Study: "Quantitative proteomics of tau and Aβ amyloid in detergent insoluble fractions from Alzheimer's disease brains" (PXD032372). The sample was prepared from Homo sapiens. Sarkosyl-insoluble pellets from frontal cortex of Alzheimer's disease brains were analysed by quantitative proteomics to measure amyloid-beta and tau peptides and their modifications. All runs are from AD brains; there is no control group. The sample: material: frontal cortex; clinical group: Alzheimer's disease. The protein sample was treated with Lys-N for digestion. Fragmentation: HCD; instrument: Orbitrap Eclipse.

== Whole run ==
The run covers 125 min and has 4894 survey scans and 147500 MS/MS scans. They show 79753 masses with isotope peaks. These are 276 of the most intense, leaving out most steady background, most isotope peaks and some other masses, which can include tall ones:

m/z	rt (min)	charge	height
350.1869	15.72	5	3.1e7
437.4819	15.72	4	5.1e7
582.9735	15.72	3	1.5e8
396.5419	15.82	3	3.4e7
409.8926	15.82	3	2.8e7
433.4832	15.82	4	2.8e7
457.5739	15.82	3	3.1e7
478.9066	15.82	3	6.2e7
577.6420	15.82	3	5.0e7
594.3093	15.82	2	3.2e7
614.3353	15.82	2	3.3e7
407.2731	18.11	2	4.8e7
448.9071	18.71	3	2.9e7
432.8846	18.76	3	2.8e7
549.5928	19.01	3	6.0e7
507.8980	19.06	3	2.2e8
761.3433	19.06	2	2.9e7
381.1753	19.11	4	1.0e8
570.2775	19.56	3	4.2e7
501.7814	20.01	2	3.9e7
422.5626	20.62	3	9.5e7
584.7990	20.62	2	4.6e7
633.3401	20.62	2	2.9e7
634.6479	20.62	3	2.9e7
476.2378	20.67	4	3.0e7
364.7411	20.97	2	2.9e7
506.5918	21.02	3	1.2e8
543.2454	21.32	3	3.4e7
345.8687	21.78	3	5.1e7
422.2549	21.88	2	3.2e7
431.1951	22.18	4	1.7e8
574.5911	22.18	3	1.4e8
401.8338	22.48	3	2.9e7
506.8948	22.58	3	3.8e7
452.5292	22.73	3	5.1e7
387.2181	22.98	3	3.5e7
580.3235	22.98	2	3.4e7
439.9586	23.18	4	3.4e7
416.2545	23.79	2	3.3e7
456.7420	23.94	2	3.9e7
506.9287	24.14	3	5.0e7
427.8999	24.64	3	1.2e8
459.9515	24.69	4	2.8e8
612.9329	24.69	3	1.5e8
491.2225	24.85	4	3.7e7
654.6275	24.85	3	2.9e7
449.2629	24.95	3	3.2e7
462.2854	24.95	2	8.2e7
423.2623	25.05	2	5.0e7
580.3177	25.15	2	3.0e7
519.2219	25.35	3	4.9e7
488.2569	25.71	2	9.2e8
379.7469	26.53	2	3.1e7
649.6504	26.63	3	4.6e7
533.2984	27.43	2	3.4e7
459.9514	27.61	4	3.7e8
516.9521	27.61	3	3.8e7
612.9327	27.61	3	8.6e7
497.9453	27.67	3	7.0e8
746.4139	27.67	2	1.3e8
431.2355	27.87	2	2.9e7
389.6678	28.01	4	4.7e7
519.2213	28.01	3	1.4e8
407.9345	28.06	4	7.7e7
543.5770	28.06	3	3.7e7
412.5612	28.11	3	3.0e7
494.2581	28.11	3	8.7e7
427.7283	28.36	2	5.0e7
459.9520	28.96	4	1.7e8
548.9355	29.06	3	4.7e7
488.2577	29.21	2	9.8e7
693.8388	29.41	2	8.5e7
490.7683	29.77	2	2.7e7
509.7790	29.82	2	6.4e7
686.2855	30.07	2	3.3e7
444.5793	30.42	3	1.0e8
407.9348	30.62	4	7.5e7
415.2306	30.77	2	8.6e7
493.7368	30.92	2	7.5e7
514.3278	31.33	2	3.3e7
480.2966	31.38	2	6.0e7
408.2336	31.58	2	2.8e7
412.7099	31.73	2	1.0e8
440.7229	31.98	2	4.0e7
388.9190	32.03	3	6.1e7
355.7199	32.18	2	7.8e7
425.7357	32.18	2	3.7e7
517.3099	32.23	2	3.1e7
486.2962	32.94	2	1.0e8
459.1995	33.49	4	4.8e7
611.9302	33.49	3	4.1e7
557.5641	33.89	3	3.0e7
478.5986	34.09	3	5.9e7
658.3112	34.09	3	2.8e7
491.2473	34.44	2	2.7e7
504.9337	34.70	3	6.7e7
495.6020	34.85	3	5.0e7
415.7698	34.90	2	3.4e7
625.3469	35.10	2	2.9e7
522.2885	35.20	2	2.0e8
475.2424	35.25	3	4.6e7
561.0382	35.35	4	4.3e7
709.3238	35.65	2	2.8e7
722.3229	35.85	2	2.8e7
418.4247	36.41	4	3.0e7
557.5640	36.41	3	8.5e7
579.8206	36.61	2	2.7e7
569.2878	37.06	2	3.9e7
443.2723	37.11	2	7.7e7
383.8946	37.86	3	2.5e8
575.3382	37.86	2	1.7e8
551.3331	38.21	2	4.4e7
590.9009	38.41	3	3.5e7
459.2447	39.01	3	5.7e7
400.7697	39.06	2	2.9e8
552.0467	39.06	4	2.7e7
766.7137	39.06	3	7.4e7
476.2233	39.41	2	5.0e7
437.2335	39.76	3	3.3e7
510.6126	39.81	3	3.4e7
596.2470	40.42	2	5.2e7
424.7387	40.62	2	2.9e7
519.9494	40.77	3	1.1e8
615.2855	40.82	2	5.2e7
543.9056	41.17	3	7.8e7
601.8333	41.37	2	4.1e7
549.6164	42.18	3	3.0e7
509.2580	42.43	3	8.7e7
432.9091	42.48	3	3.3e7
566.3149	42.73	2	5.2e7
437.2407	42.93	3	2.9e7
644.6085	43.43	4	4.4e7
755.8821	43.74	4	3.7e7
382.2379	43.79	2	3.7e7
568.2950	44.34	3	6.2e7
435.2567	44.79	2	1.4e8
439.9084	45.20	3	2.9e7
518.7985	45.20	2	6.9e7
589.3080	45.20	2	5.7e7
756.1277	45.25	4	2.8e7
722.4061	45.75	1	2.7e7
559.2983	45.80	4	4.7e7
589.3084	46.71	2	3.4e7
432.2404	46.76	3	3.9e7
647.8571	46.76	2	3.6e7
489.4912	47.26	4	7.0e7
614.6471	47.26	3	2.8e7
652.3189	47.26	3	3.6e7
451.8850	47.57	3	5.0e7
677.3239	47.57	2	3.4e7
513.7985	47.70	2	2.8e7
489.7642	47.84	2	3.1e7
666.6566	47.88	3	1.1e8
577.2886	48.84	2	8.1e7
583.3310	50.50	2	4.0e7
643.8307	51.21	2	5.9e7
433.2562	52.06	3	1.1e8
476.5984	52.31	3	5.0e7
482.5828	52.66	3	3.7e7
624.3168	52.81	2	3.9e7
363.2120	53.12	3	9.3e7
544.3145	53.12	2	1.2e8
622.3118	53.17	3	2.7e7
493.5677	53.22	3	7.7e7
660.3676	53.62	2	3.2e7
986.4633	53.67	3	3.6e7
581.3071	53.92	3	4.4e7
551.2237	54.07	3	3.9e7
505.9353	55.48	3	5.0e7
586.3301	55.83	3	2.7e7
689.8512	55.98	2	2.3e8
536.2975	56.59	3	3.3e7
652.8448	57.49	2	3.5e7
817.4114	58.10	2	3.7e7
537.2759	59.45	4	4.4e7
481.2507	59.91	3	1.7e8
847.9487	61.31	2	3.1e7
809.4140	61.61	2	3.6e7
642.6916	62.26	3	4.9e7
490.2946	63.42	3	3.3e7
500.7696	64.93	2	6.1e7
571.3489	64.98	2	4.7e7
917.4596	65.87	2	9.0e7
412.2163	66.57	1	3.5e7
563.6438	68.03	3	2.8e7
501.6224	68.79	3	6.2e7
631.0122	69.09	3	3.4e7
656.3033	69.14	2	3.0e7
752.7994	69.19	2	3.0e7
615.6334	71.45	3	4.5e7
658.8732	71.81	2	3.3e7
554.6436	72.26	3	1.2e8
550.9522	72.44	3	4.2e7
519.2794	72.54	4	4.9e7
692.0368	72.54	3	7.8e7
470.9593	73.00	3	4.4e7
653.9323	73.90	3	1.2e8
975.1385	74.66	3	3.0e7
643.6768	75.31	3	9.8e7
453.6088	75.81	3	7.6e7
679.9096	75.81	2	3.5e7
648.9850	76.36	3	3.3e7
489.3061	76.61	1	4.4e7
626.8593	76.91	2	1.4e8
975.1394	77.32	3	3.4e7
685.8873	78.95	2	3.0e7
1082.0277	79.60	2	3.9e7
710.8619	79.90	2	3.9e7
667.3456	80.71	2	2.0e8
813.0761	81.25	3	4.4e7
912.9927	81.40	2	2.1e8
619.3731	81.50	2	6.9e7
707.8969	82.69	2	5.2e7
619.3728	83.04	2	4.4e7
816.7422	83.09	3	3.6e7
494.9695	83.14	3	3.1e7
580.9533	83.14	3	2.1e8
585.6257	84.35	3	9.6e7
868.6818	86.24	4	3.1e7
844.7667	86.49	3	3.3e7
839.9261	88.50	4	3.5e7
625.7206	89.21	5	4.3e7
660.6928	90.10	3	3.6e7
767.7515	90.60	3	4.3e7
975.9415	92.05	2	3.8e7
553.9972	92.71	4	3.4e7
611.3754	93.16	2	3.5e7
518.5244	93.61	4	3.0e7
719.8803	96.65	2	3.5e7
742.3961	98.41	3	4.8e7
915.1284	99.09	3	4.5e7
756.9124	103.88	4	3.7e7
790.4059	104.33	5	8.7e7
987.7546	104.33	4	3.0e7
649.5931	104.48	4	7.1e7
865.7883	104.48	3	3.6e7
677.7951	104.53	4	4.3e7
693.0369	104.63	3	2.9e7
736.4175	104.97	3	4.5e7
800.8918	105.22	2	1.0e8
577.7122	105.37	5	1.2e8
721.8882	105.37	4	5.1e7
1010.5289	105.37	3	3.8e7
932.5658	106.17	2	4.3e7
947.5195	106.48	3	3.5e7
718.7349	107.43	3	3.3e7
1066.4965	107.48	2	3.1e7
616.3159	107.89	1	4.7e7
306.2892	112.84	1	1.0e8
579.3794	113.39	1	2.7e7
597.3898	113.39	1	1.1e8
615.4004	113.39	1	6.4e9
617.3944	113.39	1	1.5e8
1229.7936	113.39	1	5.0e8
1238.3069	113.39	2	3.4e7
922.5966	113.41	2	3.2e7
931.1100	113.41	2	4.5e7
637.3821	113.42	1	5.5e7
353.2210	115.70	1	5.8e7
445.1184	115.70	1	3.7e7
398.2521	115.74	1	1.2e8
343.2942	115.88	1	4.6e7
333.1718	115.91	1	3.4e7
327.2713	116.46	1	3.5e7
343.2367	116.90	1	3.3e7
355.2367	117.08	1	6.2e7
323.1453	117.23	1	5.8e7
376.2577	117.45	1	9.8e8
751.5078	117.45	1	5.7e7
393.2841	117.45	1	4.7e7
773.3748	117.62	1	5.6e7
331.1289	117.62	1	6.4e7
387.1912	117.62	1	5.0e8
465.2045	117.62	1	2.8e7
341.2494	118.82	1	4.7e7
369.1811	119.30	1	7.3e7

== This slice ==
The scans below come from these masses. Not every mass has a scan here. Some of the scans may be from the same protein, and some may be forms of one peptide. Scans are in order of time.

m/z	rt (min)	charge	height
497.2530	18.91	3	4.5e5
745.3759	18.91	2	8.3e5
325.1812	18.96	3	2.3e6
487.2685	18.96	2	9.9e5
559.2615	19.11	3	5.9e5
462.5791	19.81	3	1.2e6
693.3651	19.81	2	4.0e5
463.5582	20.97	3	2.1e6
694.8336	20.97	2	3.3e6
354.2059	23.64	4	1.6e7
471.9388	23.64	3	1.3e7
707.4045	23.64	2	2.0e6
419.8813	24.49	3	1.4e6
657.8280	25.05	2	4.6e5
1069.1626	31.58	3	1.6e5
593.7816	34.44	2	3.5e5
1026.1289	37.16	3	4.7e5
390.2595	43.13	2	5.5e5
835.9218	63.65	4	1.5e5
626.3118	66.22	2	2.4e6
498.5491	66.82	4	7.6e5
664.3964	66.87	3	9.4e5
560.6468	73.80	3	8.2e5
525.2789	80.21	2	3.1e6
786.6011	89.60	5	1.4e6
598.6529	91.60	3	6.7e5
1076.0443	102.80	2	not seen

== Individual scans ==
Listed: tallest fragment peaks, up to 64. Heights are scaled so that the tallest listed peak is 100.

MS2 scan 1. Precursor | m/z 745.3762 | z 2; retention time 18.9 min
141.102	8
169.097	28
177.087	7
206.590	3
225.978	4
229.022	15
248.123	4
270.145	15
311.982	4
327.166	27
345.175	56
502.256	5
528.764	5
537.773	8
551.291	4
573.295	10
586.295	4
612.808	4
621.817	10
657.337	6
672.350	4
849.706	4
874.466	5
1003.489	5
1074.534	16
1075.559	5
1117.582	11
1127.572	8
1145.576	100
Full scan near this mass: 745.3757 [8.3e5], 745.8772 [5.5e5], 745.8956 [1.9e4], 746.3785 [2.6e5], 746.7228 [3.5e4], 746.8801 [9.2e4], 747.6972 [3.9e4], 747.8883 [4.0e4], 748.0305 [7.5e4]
Labelled peaks: y_2 = 177.09, y_3 = 248.12, y_4 = 345.18, b_9 = 874.47, b_10 = 1003.49, b_10 2+ = 502.26, b_11 = 1074.53, b_11 2+ = 537.77, b_12 = 1145.58, b_12 2+ = 573.30, b_13 2+ = 621.82, b_14 2+ = 657.34, y_4-H2O = 327.17, b_11-H2O 2+ = 528.76, b_12-H2O = 1127.57, b_13-H2O 2+ = 612.81, a_12 = 1117.58, int(AP-CO) = 141.10, int(AP) = 169.10, int(PAT) = 270.15
Best candidate: KKGEGTTTAEAAPATG
Assignment confidence: 0.90
Source protein: Neuromodulin (GAP43, P17677)

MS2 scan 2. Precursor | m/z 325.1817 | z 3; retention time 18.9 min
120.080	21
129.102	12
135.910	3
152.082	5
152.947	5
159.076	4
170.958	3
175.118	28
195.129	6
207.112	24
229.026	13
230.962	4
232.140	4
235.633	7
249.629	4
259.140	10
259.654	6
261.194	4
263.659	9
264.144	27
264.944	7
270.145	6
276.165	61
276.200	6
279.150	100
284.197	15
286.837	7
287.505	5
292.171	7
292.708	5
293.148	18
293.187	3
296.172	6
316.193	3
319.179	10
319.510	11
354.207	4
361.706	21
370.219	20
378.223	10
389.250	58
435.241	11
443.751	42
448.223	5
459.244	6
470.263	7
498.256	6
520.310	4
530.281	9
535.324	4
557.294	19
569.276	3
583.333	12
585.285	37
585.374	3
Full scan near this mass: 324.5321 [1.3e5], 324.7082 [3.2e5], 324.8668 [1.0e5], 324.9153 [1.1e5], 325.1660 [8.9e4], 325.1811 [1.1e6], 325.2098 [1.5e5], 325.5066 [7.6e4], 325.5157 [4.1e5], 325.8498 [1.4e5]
Labelled peaks: y_1 = 175.12, y_2 = 276.17, y_3 = 389.25, y_3 2+ = 195.13, y_4 2+ = 263.66, y_5 = 583.33, y_5 2+ = 292.17, y_6 2+ = 370.22, y_7 2+ = 443.75, y_7 3+ = 296.17, b_4 = 448.22, b_5 = 585.29, b_5 2+ = 293.15, y_2-NH3 = 259.14, y_6-NH3 2+ = 361.71, y_7-NH3 2+ = 435.24, a_2 = 207.11, a_5 = 557.29, prec-H2O 3+ = 319.18, prec-NH3 3+ = 319.51, int(FRGH) = 498.26, imm. F = 120.08
Best candidate: SFRGHITR
Assignment confidence: 0.99
Source protein: Neuromodulin (GAP43, P17677)

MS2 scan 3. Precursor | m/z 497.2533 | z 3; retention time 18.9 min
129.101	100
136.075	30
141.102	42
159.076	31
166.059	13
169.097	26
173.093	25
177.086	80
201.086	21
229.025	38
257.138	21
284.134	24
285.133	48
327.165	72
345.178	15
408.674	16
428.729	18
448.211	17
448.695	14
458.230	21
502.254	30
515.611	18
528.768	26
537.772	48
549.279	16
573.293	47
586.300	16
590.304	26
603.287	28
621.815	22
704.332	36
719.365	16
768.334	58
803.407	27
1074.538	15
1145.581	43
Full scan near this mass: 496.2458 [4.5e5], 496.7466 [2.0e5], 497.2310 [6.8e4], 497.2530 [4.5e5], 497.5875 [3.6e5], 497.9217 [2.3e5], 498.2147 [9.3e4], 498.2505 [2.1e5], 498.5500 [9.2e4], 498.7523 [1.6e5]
Same neutral mass as scan 1, at another charge and at about the same time. Recurring here: that scan's b_10 2+, b_11, b_11 2+, b_12, b_12 2+, b_13 2+, y_2 and y_4.
Labelled peaks: y_2 = 177.09, y_4 = 345.18, b_2 2+ = 129.10, b_10 2+ = 502.25, b_11 = 1074.54, b_11 2+ = 537.77, b_12 = 1145.58, b_12 2+ = 573.29, b_13 2+ = 621.82, y_2-H2O = 159.08, y_4-H2O = 327.17, b_9-H2O 2+ = 428.73, b_11-H2O 2+ = 528.77, int(AP-CO) = 141.10, int(AP) = 169.10, int(TA) = 173.09, int(AE) = 201.09
Best candidate: KKGEGTTTAEAAPATG
Assignment confidence: 0.90
Source protein: Neuromodulin (GAP43, P17677)

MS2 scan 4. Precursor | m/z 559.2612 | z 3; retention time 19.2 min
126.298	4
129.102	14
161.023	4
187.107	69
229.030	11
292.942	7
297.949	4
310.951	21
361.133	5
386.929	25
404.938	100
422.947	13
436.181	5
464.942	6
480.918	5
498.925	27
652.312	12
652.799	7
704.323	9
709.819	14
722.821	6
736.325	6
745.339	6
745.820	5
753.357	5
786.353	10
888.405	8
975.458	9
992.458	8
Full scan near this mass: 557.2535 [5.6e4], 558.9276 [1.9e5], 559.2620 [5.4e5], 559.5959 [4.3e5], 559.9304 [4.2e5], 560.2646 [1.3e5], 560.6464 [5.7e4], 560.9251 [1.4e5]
Labelled peaks: y_2 = 187.11, b_7 = 704.32, b_9 = 888.41, b_13 2+ = 652.31, b_14 2+ = 709.82, b_15 2+ = 745.34, b_15-H2O 2+ = 736.33
Best candidate: KASTDNSPSSKAEDAPA
Assignment confidence: 0.90
Source protein: Neuromodulin (GAP43, P17677)

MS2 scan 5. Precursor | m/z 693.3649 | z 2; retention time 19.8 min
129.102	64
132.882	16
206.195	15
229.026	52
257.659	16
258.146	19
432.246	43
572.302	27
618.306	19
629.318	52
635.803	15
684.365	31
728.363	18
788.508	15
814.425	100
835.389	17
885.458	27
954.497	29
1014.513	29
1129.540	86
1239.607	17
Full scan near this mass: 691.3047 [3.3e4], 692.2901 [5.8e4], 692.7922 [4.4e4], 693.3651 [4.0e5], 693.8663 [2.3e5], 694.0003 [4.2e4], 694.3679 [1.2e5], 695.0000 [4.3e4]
Labelled peaks: y_4 = 432.25, y_6 = 618.31, y_8 = 814.43, y_9 = 885.46, y_10 = 1014.51, y_11 = 1129.54, y_12 2+ = 629.32, b_5 = 572.30, b_9 = 954.50, b_12 = 1239.61, y_1-H2O = 129.10, y_2-H2O = 258.15, prec-H2O 2+ = 684.37
Best candidate: KKDEAPVADGVEK
Assignment confidence: 0.99
Source protein: Neuromodulin (GAP43, P17677)

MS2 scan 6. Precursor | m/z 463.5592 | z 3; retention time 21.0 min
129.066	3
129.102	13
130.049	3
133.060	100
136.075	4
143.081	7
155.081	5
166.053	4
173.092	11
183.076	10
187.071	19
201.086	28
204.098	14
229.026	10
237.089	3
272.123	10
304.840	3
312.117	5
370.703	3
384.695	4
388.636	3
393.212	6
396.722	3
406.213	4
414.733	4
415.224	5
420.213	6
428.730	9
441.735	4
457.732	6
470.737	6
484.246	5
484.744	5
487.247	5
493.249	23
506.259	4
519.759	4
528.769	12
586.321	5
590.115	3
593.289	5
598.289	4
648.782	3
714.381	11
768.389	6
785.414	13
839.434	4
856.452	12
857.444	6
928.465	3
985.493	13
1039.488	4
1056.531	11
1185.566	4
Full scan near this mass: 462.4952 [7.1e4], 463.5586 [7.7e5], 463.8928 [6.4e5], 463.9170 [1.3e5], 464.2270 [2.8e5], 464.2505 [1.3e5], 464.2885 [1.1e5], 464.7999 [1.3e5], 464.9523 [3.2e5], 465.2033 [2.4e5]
Labelled peaks: y_1 = 133.06, y_2 = 204.10, b_2 2+ = 129.10, b_4 = 487.25, b_5 = 586.32, b_6 = 714.38, b_7 = 785.41, b_7 2+ = 393.21, b_8 = 856.45, b_8 2+ = 428.73, b_9 = 985.49, b_9 2+ = 493.25, b_10 = 1056.53, b_10 2+ = 528.77, b_11 = 1185.57, b_11 2+ = 593.29, y_2-NH3 = 187.07, b_7-NH3 = 768.39, b_7-NH3 2+ = 384.70, b_8-NH3 2+ = 420.21, b_9-H2O 2+ = 484.25, b_10-H2O 2+ = 519.76, int(AA) = 143.08, int(AE-CO) = 173.09, int(AE-H2O) = 183.08, int(AE) = 201.09, int(AAE) = 272.12, b_9-H2O 2+ M+1 = 484.74
Best candidate: KKDDVQAAEAEAN
Assignment confidence: 0.99
Source protein: Neuromodulin (GAP43, P17677)

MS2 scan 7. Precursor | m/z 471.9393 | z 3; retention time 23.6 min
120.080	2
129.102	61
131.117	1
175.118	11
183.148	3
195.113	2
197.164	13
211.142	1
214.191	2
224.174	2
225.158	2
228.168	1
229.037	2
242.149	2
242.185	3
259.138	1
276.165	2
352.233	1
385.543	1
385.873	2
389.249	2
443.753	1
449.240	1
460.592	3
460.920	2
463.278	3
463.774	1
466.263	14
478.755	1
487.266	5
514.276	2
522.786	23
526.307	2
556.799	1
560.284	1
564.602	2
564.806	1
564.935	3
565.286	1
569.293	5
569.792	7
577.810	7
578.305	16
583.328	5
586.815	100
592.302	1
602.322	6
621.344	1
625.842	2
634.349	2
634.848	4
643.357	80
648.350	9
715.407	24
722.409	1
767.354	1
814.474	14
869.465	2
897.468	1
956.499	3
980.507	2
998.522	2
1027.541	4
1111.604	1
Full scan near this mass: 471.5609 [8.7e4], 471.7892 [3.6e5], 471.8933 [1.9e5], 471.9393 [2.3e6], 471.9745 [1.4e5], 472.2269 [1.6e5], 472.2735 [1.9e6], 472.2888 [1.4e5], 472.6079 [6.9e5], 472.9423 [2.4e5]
Compared with scan 2, the neutral mass is about 440.27 Da heavier. Recurring here: that scan's y_1, y_2, y_3, y_5 and y_7 2+.
Labelled peaks: y_1 = 175.12, y_2 = 276.17, y_3 = 389.25, y_4 = 526.31, y_5 = 583.33, y_7 2+ = 443.75, y_8 2+ = 487.27, y_9 2+ = 522.79, y_10 2+ = 586.82, y_11 2+ = 643.36, b_2 = 242.19, y_2-NH3 = 259.14, y_6-NH3 = 722.41, y_7-NH3 = 869.47, y_8-NH3 = 956.50, y_8-NH3 2+ = 478.76, y_9-NH3 = 1027.54, y_9-NH3 2+ = 514.28, y_10-H2O 2+ = 577.81, y_10-NH3 2+ = 578.31, y_11-H2O 2+ = 634.35, y_11-NH3 2+ = 634.85, b_2-H2O = 224.17, b_2-NH3 = 225.16, b_3-H2O = 352.23, a_2 = 214.19, prec-NH3 3+ = 466.26, int(IQ) = 242.15, imm. F = 120.08
Best candidate: KIQASFRGHITR
Assignment confidence: 0.99
Source protein: Neuromodulin (GAP43, P17677)

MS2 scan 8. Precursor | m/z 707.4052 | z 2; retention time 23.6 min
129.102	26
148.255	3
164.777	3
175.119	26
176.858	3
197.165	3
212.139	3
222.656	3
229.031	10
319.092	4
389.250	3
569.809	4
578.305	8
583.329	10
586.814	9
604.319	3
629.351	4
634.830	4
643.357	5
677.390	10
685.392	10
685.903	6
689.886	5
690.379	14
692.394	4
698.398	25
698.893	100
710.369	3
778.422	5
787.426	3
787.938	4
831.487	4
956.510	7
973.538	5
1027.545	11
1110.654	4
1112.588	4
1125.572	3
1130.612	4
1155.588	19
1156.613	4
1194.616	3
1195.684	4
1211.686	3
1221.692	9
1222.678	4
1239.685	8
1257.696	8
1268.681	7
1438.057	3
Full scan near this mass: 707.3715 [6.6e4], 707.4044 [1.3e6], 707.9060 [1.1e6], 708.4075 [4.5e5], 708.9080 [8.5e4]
Same neutral mass as scan 7, at another charge and at about the same time. Shared peaks include that scan's y_1, y_3, y_5, y_10 2+ and y_11 2+.
Labelled peaks: y_1 = 175.12, y_3 = 389.25, y_5 = 583.33, y_8 = 973.54, y_10 2+ = 586.81, y_11 2+ = 643.36, b_7 = 831.49, b_11 = 1239.69, y_8-NH3 = 956.51, y_9-NH3 = 1027.55, y_10-NH3 = 1155.59, y_10-NH3 2+ = 578.31, y_11-NH3 = 1268.68, b_11-H2O = 1221.69, b_11-NH3 = 1222.68, prec-H2O 2+ = 698.40, prec-NH3 2+ = 698.89
Best candidate: KIQASFRGHITR
Assignment confidence: 0.99
Source protein: Neuromodulin (GAP43, P17677)

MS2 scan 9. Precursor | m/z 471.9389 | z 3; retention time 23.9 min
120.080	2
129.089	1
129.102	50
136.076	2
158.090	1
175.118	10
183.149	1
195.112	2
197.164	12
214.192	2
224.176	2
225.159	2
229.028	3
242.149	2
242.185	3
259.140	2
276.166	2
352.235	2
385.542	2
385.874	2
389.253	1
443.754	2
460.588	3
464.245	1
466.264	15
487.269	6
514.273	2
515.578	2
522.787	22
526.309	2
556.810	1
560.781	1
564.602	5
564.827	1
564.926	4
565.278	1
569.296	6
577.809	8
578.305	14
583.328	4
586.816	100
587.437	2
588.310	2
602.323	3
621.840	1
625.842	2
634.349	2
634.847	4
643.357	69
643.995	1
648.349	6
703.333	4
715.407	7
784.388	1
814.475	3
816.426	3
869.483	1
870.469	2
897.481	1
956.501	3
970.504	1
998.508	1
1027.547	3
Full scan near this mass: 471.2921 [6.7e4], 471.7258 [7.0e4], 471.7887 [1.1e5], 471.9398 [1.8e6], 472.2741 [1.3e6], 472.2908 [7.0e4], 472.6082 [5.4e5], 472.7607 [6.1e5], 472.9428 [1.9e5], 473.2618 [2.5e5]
Same neutral mass as scan 8, in a different charge state and at about the same time. Shared peaks include that scan's y_1, y_3, y_5, y_10 2+ and y_11 2+.
Labelled peaks: y_1 = 175.12, y_2 = 276.17, y_3 = 389.25, y_4 = 526.31, y_5 = 583.33, y_7 2+ = 443.75, y_8 2+ = 487.27, y_9 2+ = 522.79, y_10 2+ = 586.82, y_11 2+ = 643.36, b_2 = 242.19, y_1-NH3 = 158.09, y_2-NH3 = 259.14, y_8-NH3 = 956.50, y_9-NH3 = 1027.55, y_9-NH3 2+ = 514.27, y_10-H2O 2+ = 577.81, y_10-NH3 2+ = 578.31, y_11-H2O 2+ = 634.35, y_11-NH3 2+ = 634.85, b_2-H2O = 224.18, b_2-NH3 = 225.16, b_3-H2O = 352.24, a_2 = 214.19, prec-NH3 3+ = 466.26, int(IQ) = 242.15, imm. F = 120.08
Best candidate: KIQASFRGHITR
Assignment confidence: 0.99
Source protein: Neuromodulin (GAP43, P17677)

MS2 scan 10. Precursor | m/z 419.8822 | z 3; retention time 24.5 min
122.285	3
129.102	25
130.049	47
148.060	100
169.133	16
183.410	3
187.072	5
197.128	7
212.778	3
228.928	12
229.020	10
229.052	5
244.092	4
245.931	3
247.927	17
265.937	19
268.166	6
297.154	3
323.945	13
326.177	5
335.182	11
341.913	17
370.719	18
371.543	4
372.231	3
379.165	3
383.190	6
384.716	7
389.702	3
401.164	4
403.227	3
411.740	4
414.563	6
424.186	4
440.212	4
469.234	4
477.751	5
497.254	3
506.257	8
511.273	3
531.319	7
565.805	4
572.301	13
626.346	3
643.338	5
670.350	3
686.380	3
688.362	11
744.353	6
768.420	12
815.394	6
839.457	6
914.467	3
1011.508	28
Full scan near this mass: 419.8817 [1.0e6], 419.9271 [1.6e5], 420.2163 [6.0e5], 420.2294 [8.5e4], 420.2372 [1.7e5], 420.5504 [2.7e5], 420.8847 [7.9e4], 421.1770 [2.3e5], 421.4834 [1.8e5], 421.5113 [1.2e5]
Labelled peaks: y_1 = 148.06, b_2 2+ = 129.10, b_5 = 572.30, b_6 2+ = 335.18, b_7 = 768.42, b_7 2+ = 384.72, b_8 = 839.46, b_9 2+ = 477.75, b_10 = 1011.51, b_10 2+ = 506.26, y_1-H2O = 130.05, y_4-H2O = 401.16, b_6-H2O 2+ = 326.18, b_9-NH3 2+ = 469.23, b_10-H2O 2+ = 497.25, int(PV-CO) = 169.13, int(AD) = 187.07, int(PV) = 197.13, int(ADG) = 244.09, int(APV) = 268.17, int(PVAD) = 383.19, int(PVADG) = 440.21
Best candidate: KKDEAPVADGVE
Assignment confidence: 0.99
Source protein: Neuromodulin (GAP43, P17677)

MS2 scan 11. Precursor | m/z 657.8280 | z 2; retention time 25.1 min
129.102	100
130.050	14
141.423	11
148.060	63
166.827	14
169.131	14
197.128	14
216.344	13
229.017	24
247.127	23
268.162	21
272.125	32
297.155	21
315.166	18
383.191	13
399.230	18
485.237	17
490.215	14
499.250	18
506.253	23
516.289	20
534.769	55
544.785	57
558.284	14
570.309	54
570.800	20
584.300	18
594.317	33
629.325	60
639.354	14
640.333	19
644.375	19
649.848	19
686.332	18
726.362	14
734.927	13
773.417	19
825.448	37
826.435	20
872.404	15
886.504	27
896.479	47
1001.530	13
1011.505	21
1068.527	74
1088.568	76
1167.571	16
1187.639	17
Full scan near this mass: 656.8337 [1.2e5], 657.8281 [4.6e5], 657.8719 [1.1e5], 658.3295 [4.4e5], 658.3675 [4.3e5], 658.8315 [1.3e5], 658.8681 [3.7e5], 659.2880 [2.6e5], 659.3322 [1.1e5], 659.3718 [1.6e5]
Labelled peaks: y_1 = 148.06, y_2 = 247.13, y_5 = 490.22, y_7 = 686.33, b_4 = 558.28, b_5 = 629.33, b_7 = 825.45, b_8 = 896.48, b_9 = 1011.51, b_9 2+ = 506.25, b_10 = 1068.53, b_10 2+ = 534.77, b_11 2+ = 584.30, y_1-H2O = 130.05, int(APV) = 268.16, int(DGV) = 272.13, int(PVAD) = 383.19
Best candidate: KK[Carbamidomethyl]DEAPVADGVE
Assignment confidence: 0.25
Other candidates: KKD[Carbamidomethyl]EAPVADGVE, probability 0.25; KKDE[Carbamidomethyl]APVADGVE, probability 0.20; something else, probability 0.30
The site of the modification is ambiguous.
Source protein: Neuromodulin (GAP43, P17677), if the peptide is right

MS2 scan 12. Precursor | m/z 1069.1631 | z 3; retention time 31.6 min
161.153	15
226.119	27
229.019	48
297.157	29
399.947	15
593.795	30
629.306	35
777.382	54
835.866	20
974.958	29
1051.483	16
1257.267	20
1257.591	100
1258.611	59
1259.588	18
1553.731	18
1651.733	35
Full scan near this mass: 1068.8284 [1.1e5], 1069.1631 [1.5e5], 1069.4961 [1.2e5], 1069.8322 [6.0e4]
Labelled peaks: y_11 = 1051.48, y_17 = 1651.73, b_12 2+ = 593.80, b_13 = 1257.59, b_13 2+ = 629.31, b_16 = 1553.73, b_16 2+ = 777.38, int(PQ) = 226.12, int(APQ) = 297.16
Best candidate: KKGEGDAATEQAAPQAPASSEEKAGSAETESAT picked at isotope +1
Assignment confidence: 0.60
Other candidates: something else, probability 0.40
Source protein: Neuromodulin (GAP43, P17677), if the peptide is right

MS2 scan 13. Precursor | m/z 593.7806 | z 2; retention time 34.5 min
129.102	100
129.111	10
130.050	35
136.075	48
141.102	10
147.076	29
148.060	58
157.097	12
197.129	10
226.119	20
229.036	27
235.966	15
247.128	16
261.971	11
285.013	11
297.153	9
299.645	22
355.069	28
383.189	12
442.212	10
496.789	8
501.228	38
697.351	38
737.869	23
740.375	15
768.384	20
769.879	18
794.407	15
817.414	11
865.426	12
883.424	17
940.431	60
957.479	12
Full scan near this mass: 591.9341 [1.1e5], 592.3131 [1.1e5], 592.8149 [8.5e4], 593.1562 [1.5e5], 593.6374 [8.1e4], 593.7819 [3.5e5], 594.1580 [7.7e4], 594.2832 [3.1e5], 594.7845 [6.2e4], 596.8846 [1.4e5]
Labelled peaks: y_1 = 148.06, y_2 = 247.13, b_4 = 501.23, b_5 2+ = 299.65, b_6 = 697.35, b_7 = 768.38, b_8 = 883.42, b_8 2+ = 442.21, b_9 = 940.43, y_1-H2O = 130.05, b_2-H2O = 226.12, int(GV-CO) = 129.10, int(GV) = 157.10, int(PV) = 197.13, int(PVAD) = 383.19
Best candidate: KDE[Carbamidomethyl]APVADGVE
Assignment confidence: 0.45
Other candidates: KD[Carbamidomethyl]EAPVADGVE, probability 0.25; something else, probability 0.30
The site of the modification is ambiguous.
Source protein: Neuromodulin (GAP43, P17677), if the peptide is right

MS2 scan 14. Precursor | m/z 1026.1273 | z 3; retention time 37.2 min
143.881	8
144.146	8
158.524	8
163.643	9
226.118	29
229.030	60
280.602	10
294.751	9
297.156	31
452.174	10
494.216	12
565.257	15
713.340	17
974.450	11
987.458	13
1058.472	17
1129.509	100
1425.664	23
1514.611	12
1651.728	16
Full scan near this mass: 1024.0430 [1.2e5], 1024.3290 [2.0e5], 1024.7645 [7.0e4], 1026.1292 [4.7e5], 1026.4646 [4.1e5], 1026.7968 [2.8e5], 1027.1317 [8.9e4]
Labelled peaks: y_17 = 1651.73, y_20 2+ = 974.45, b_10 2+ = 494.22, b_11 = 1058.47, b_12 = 1129.51, b_12 2+ = 565.26, b_15 = 1425.66, b_15 2+ = 713.34, b_3-H2O = 297.16, int(PQ) = 226.12
Best candidate: KGEGDAATEQAAPQAPASSEEKAGSAETESAT
Assignment confidence: 0.60
Other candidates: something else, probability 0.40
Source protein: Neuromodulin (GAP43, P17677), if the peptide is right

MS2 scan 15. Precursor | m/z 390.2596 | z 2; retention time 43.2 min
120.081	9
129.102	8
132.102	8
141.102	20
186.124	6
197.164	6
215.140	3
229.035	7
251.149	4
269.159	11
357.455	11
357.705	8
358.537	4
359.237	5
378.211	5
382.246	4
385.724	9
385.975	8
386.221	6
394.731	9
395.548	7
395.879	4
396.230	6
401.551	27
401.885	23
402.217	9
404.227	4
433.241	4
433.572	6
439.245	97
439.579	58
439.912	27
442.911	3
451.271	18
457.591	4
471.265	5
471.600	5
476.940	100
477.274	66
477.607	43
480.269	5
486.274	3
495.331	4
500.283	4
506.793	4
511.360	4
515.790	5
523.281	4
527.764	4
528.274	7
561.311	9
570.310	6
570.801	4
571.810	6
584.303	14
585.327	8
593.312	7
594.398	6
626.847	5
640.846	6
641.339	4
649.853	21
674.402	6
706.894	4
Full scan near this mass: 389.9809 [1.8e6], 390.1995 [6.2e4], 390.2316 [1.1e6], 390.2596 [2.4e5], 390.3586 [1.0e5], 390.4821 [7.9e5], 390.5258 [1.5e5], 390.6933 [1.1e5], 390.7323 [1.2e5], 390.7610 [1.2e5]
Labelled peaks: no ion series assigned
Best candidate: no peptide assigned

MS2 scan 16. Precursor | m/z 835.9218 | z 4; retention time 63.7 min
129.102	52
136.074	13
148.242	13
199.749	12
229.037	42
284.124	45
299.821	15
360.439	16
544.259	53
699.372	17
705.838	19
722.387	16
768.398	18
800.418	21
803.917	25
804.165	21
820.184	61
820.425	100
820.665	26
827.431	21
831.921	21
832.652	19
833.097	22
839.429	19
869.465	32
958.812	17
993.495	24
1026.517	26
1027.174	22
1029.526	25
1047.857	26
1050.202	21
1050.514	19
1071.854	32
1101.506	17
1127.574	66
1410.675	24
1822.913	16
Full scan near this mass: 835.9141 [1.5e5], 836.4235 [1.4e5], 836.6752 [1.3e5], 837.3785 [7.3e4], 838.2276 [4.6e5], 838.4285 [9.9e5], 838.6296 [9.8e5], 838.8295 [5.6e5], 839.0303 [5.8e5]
Labelled peaks: no ion series assigned
Best candidate: no confident match

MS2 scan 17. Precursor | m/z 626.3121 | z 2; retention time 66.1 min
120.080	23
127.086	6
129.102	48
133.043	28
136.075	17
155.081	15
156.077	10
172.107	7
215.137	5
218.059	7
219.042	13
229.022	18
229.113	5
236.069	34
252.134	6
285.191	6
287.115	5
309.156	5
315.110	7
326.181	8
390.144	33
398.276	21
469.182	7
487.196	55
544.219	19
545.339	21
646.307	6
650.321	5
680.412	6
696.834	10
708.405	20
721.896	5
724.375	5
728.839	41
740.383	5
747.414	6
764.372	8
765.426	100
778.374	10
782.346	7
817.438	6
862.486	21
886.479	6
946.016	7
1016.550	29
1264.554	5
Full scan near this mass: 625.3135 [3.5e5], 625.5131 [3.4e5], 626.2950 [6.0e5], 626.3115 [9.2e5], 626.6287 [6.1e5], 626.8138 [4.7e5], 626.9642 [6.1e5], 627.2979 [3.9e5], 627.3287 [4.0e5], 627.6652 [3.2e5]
Labelled peaks: y_2 = 236.07, y_4 = 390.14, y_5 = 487.20, y_6 = 544.22, b_3 = 285.19, b_4 = 398.28, b_5 = 545.34, b_6 = 708.41, b_7 = 765.43, b_8 = 862.49, b_10 = 1016.55, y_2-H2O = 218.06, b_7-H2O = 747.41, a_6 = 680.41, int(GP-CO) = 127.09, int(GP) = 155.08, int(GPP) = 252.13, int(GPPG) = 309.16, int(PGC[Carbamidomethyl]) = 315.11, imm. F = 120.08, imm. C(cam) = 133.04, imm. Y = 136.08
Best candidate: KGVLFYGPPGC[Carbamidomethyl]G
Assignment confidence: 0.99
Source protein: Transitional endoplasmic reticulum ATPase (VCP, P55072)

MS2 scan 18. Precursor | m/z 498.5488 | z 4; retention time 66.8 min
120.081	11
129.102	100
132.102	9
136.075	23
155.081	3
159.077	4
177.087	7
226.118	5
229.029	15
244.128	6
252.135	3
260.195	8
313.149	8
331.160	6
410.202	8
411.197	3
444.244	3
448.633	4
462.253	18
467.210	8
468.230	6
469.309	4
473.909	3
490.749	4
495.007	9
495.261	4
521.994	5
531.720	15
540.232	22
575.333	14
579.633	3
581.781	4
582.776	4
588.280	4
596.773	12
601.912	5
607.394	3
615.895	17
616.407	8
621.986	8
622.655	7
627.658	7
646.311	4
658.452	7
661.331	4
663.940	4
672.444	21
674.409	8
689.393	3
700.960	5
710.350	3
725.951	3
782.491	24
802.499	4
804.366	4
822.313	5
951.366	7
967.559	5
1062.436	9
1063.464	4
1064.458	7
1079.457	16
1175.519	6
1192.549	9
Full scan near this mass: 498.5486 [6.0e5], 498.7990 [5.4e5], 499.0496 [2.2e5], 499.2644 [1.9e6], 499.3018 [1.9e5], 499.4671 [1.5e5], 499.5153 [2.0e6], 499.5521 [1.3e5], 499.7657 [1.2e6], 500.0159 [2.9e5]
Labelled peaks: y_2 = 177.09, y_4 = 331.16, b_5 = 469.31, b_13 2+ = 672.44, b_13 3+ = 448.63, b_15 2+ = 782.49, b_15 3+ = 521.99, y_2-H2O = 159.08, y_4-H2O = 313.15, y_5-H2O = 410.20, b_12-NH3 2+ = 607.39, b_13-NH3 2+ = 663.94, int(GPP) = 252.14, imm. Y = 136.08
Best candidate: KAIGVKPPRGILLYGPPGTG
Assignment confidence: 0.90
Source protein: Transitional endoplasmic reticulum ATPase (VCP, P55072)
Probably mixed in: KEDRYEEEIKVLSDKL (4+), giving y_1 = 132.10, y_2 = 260.20, y_4 = 462.25, y_6 = 674.41, y_7 = 802.50, b_8 = 1079.46, b_9 = 1192.55

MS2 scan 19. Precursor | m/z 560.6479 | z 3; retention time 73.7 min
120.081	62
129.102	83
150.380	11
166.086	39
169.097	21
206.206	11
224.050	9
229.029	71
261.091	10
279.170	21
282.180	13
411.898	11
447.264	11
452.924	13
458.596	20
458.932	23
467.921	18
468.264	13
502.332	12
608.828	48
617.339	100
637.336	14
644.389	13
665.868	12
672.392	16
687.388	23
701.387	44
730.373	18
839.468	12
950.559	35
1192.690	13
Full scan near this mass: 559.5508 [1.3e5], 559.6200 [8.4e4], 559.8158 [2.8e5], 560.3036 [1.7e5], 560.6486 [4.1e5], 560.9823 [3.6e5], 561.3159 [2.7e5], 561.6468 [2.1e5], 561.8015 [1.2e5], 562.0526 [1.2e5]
Labelled peaks: y_1 = 166.09, y_2 = 279.17, y_4 = 447.26, y_8 = 950.56, y_10 = 1192.69, b_6 = 730.37, b_10 2+ = 617.34, b_11 2+ = 665.87, b_12 2+ = 701.39, b_10-NH3 2+ = 608.83, int(PA) = 169.10, int(EM) = 261.09, int(PAL) = 282.18, int(PLRHPA) = 672.39, imm. F = 120.08
Best candidate: KEMVELPLRHPALF
Assignment confidence: 0.90
Source protein: Transitional endoplasmic reticulum ATPase (VCP, P55072)

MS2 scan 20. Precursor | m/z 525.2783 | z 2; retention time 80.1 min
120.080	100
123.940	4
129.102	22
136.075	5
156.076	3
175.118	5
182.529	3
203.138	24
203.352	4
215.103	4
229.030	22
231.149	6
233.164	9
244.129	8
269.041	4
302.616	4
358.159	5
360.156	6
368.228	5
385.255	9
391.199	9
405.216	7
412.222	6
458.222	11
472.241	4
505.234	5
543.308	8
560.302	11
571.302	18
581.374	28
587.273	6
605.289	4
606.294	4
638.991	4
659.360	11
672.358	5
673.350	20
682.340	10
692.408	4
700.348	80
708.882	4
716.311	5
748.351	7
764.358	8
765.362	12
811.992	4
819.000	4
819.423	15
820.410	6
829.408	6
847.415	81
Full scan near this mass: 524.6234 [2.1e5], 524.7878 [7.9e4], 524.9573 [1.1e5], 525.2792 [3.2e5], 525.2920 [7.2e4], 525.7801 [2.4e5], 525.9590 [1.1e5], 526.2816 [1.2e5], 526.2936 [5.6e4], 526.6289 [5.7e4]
Labelled peaks: y_2 = 203.14, b_2 = 244.13, b_4 = 458.22, b_5 = 571.30, b_6 = 700.35, b_7 = 847.42, b_6-H2O = 682.34, b_7-H2O = 829.41, b_8-NH3 2+ = 472.24, a_5 = 543.31, a_6 = 672.36, a_7 = 819.42, int(DV) = 215.10, int(DLE) = 358.16, imm. F = 120.08
Best candidate: KDVDLEFLA
Assignment confidence: 0.99
Source protein: Transitional endoplasmic reticulum ATPase (VCP, P55072)

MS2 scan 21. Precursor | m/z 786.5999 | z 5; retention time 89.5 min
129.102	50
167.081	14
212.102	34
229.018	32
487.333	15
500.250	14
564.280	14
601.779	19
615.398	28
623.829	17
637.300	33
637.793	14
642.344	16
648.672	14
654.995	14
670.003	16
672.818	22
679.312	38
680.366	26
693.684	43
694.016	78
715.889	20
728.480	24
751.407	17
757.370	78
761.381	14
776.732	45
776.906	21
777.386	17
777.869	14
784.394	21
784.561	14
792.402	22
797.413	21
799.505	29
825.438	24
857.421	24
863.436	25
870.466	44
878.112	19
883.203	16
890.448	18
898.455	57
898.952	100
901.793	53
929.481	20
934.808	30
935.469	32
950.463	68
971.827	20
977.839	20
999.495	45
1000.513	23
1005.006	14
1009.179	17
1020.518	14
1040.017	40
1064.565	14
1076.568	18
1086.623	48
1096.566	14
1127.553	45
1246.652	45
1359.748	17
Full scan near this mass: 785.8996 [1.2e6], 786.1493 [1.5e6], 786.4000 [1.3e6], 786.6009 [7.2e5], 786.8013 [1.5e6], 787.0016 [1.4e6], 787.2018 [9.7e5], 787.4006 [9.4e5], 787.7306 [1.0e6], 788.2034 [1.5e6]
Labelled peaks: y_4 = 487.33, y_5 = 615.40, y_6 = 728.48, y_7 = 799.51, y_10 = 1086.62, y_11 = 1246.65, y_11 2+ = 623.83, y_12 = 1359.75, y_12 2+ = 680.37, y_13 2+ = 715.89, y_14 2+ = 751.41, y_18 2+ = 929.48, y_25 3+ = 878.11, y_26 3+ = 901.79, y_27 3+ = 934.81, y_29 3+ = 1020.52, y_31 3+ = 1096.57, b_6 = 642.34, b_7 = 757.37, b_8 = 870.47, b_9 = 999.50, b_9 2+ = 500.25, b_10 = 1127.55, b_10 2+ = 564.28, b_25 3+ = 857.42, y_1-H2O = 129.10
Best candidate: KLADDVDLEQVANETHGHVGADLAALC[Carbamidomethyl]SEAALQAIRK
Assignment confidence: 0.90
Source protein: Transitional endoplasmic reticulum ATPase (VCP, P55072)
Probably mixed in: KKVADALTNAVAHVDDM[Oxidation]PNALSALSDLHAH (4+), giving y_6 = 679.31, y_7 = 792.40, y_8 = 863.44, y_9 = 950.46

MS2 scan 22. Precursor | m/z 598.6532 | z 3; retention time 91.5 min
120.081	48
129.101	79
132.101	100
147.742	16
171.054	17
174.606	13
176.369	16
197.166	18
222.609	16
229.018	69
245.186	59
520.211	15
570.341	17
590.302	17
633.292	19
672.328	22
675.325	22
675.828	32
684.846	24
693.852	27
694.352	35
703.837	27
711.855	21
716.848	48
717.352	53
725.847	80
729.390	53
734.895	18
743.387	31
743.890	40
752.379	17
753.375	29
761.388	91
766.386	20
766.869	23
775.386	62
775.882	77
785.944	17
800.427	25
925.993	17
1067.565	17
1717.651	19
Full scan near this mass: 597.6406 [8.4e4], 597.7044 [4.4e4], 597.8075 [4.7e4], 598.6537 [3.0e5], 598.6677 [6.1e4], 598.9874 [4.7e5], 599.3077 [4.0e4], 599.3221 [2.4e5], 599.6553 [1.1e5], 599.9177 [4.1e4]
Labelled peaks: y_1 = 132.10, y_2 = 245.19, b_4 = 520.21, b_5 = 633.29, b_11 2+ = 675.33, b_12 2+ = 725.85, b_13 2+ = 775.39, b_12-H2O 2+ = 716.85, b_12-NH3 2+ = 717.35, b_13-H2O 2+ = 766.39, b_13-NH3 2+ = 766.87, imm. F = 120.08, b_11 2+ M+1 = 675.83, b_13 2+ M+1 = 775.88
Best candidate: KM[Oxidation]DELQLFRGDTVLL
Assignment confidence: 0.90
Source protein: Transitional endoplasmic reticulum ATPase (VCP, P55072)

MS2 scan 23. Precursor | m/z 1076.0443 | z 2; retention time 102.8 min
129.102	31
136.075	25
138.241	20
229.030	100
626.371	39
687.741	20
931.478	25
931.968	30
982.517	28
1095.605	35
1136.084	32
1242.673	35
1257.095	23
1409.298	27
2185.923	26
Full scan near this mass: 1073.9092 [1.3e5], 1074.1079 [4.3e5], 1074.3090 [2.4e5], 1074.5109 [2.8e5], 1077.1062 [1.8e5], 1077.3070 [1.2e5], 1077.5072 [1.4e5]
Labelled peaks: b_6 = 626.37, b_9 = 982.52, b_10 = 1095.61, b_11 = 1242.67
Best candidate: KARQAAPC[Carbamidomethyl]VLFFDELDSIA
Assignment confidence: 0.90
Source protein: Transitional endoplasmic reticulum ATPase (VCP, P55072)

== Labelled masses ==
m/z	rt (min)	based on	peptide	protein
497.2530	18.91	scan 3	KKGEGTTTAEAAPATG	GAP43
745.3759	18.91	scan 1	KKGEGTTTAEAAPATG	GAP43
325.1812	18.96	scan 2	SFRGHITR	GAP43
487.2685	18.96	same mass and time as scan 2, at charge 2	SFRGHITR	GAP43
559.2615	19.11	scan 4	KASTDNSPSSKAEDAPA	GAP43
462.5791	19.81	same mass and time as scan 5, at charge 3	KKDEAPVADGVEK	GAP43
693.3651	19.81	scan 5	KKDEAPVADGVEK	GAP43
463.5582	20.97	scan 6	KKDDVQAAEAEAN	GAP43
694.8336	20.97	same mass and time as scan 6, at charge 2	KKDDVQAAEAEAN	GAP43
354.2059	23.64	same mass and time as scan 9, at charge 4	KIQASFRGHITR	GAP43
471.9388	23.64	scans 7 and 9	KIQASFRGHITR	GAP43
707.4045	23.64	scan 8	KIQASFRGHITR	GAP43
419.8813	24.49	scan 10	KKDEAPVADGVE	GAP43
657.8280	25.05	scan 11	KK[Carbamidomethyl]DEAPVADGVE (only a guess)	GAP43, if the peptide is right
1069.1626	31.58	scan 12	KKGEGDAATEQAAPQAPASSEEKAGSAETESAT picked at isotope +1 (uncertain)	GAP43, if the peptide is right
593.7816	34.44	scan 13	KDE[Carbamidomethyl]APVADGVE (only a guess)	GAP43, if the peptide is right
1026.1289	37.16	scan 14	KGEGDAATEQAAPQAPASSEEKAGSAETESAT (uncertain)	GAP43, if the peptide is right
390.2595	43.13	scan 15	unassigned	-
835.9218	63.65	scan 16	unassigned	-
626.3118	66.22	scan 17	KGVLFYGPPGC[Carbamidomethyl]G	VCP
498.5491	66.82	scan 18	KAIGVKPPRGILLYGPPGTG	VCP
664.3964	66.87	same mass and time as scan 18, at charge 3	KAIGVKPPRGILLYGPPGTG	VCP
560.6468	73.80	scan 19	KEMVELPLRHPALF	VCP
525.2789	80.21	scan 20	KDVDLEFLA	VCP
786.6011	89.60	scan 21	KLADDVDLEQVANETHGHVGADLAALC[Carbamidomethyl]SEAALQAIRK	VCP
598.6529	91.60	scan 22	KM[Oxidation]DELQLFRGDTVLL	VCP
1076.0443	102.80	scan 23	KARQAAPC[Carbamidomethyl]VLFFDELDSIA	VCP

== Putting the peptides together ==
- Scans 1, 2, 3, 4, 5, 6, 7, 8, 9 and 10: 7 peptides of Neuromodulin (GAP43, P17677). These scans cover residues 37-48, 55-95 and 145-161 of its 238 residues. Scans 11, 12, 13 and 14 may belong here too.
- Scans 17, 18, 19, 20, 21, 22 and 23: 7 peptides of Transitional endoplasmic reticulum ATPase (VCP, P55072). These scans cover residues 45-59, 217-250, 389-425, 512-523, 565-583 and 668-676 of its 806 residues.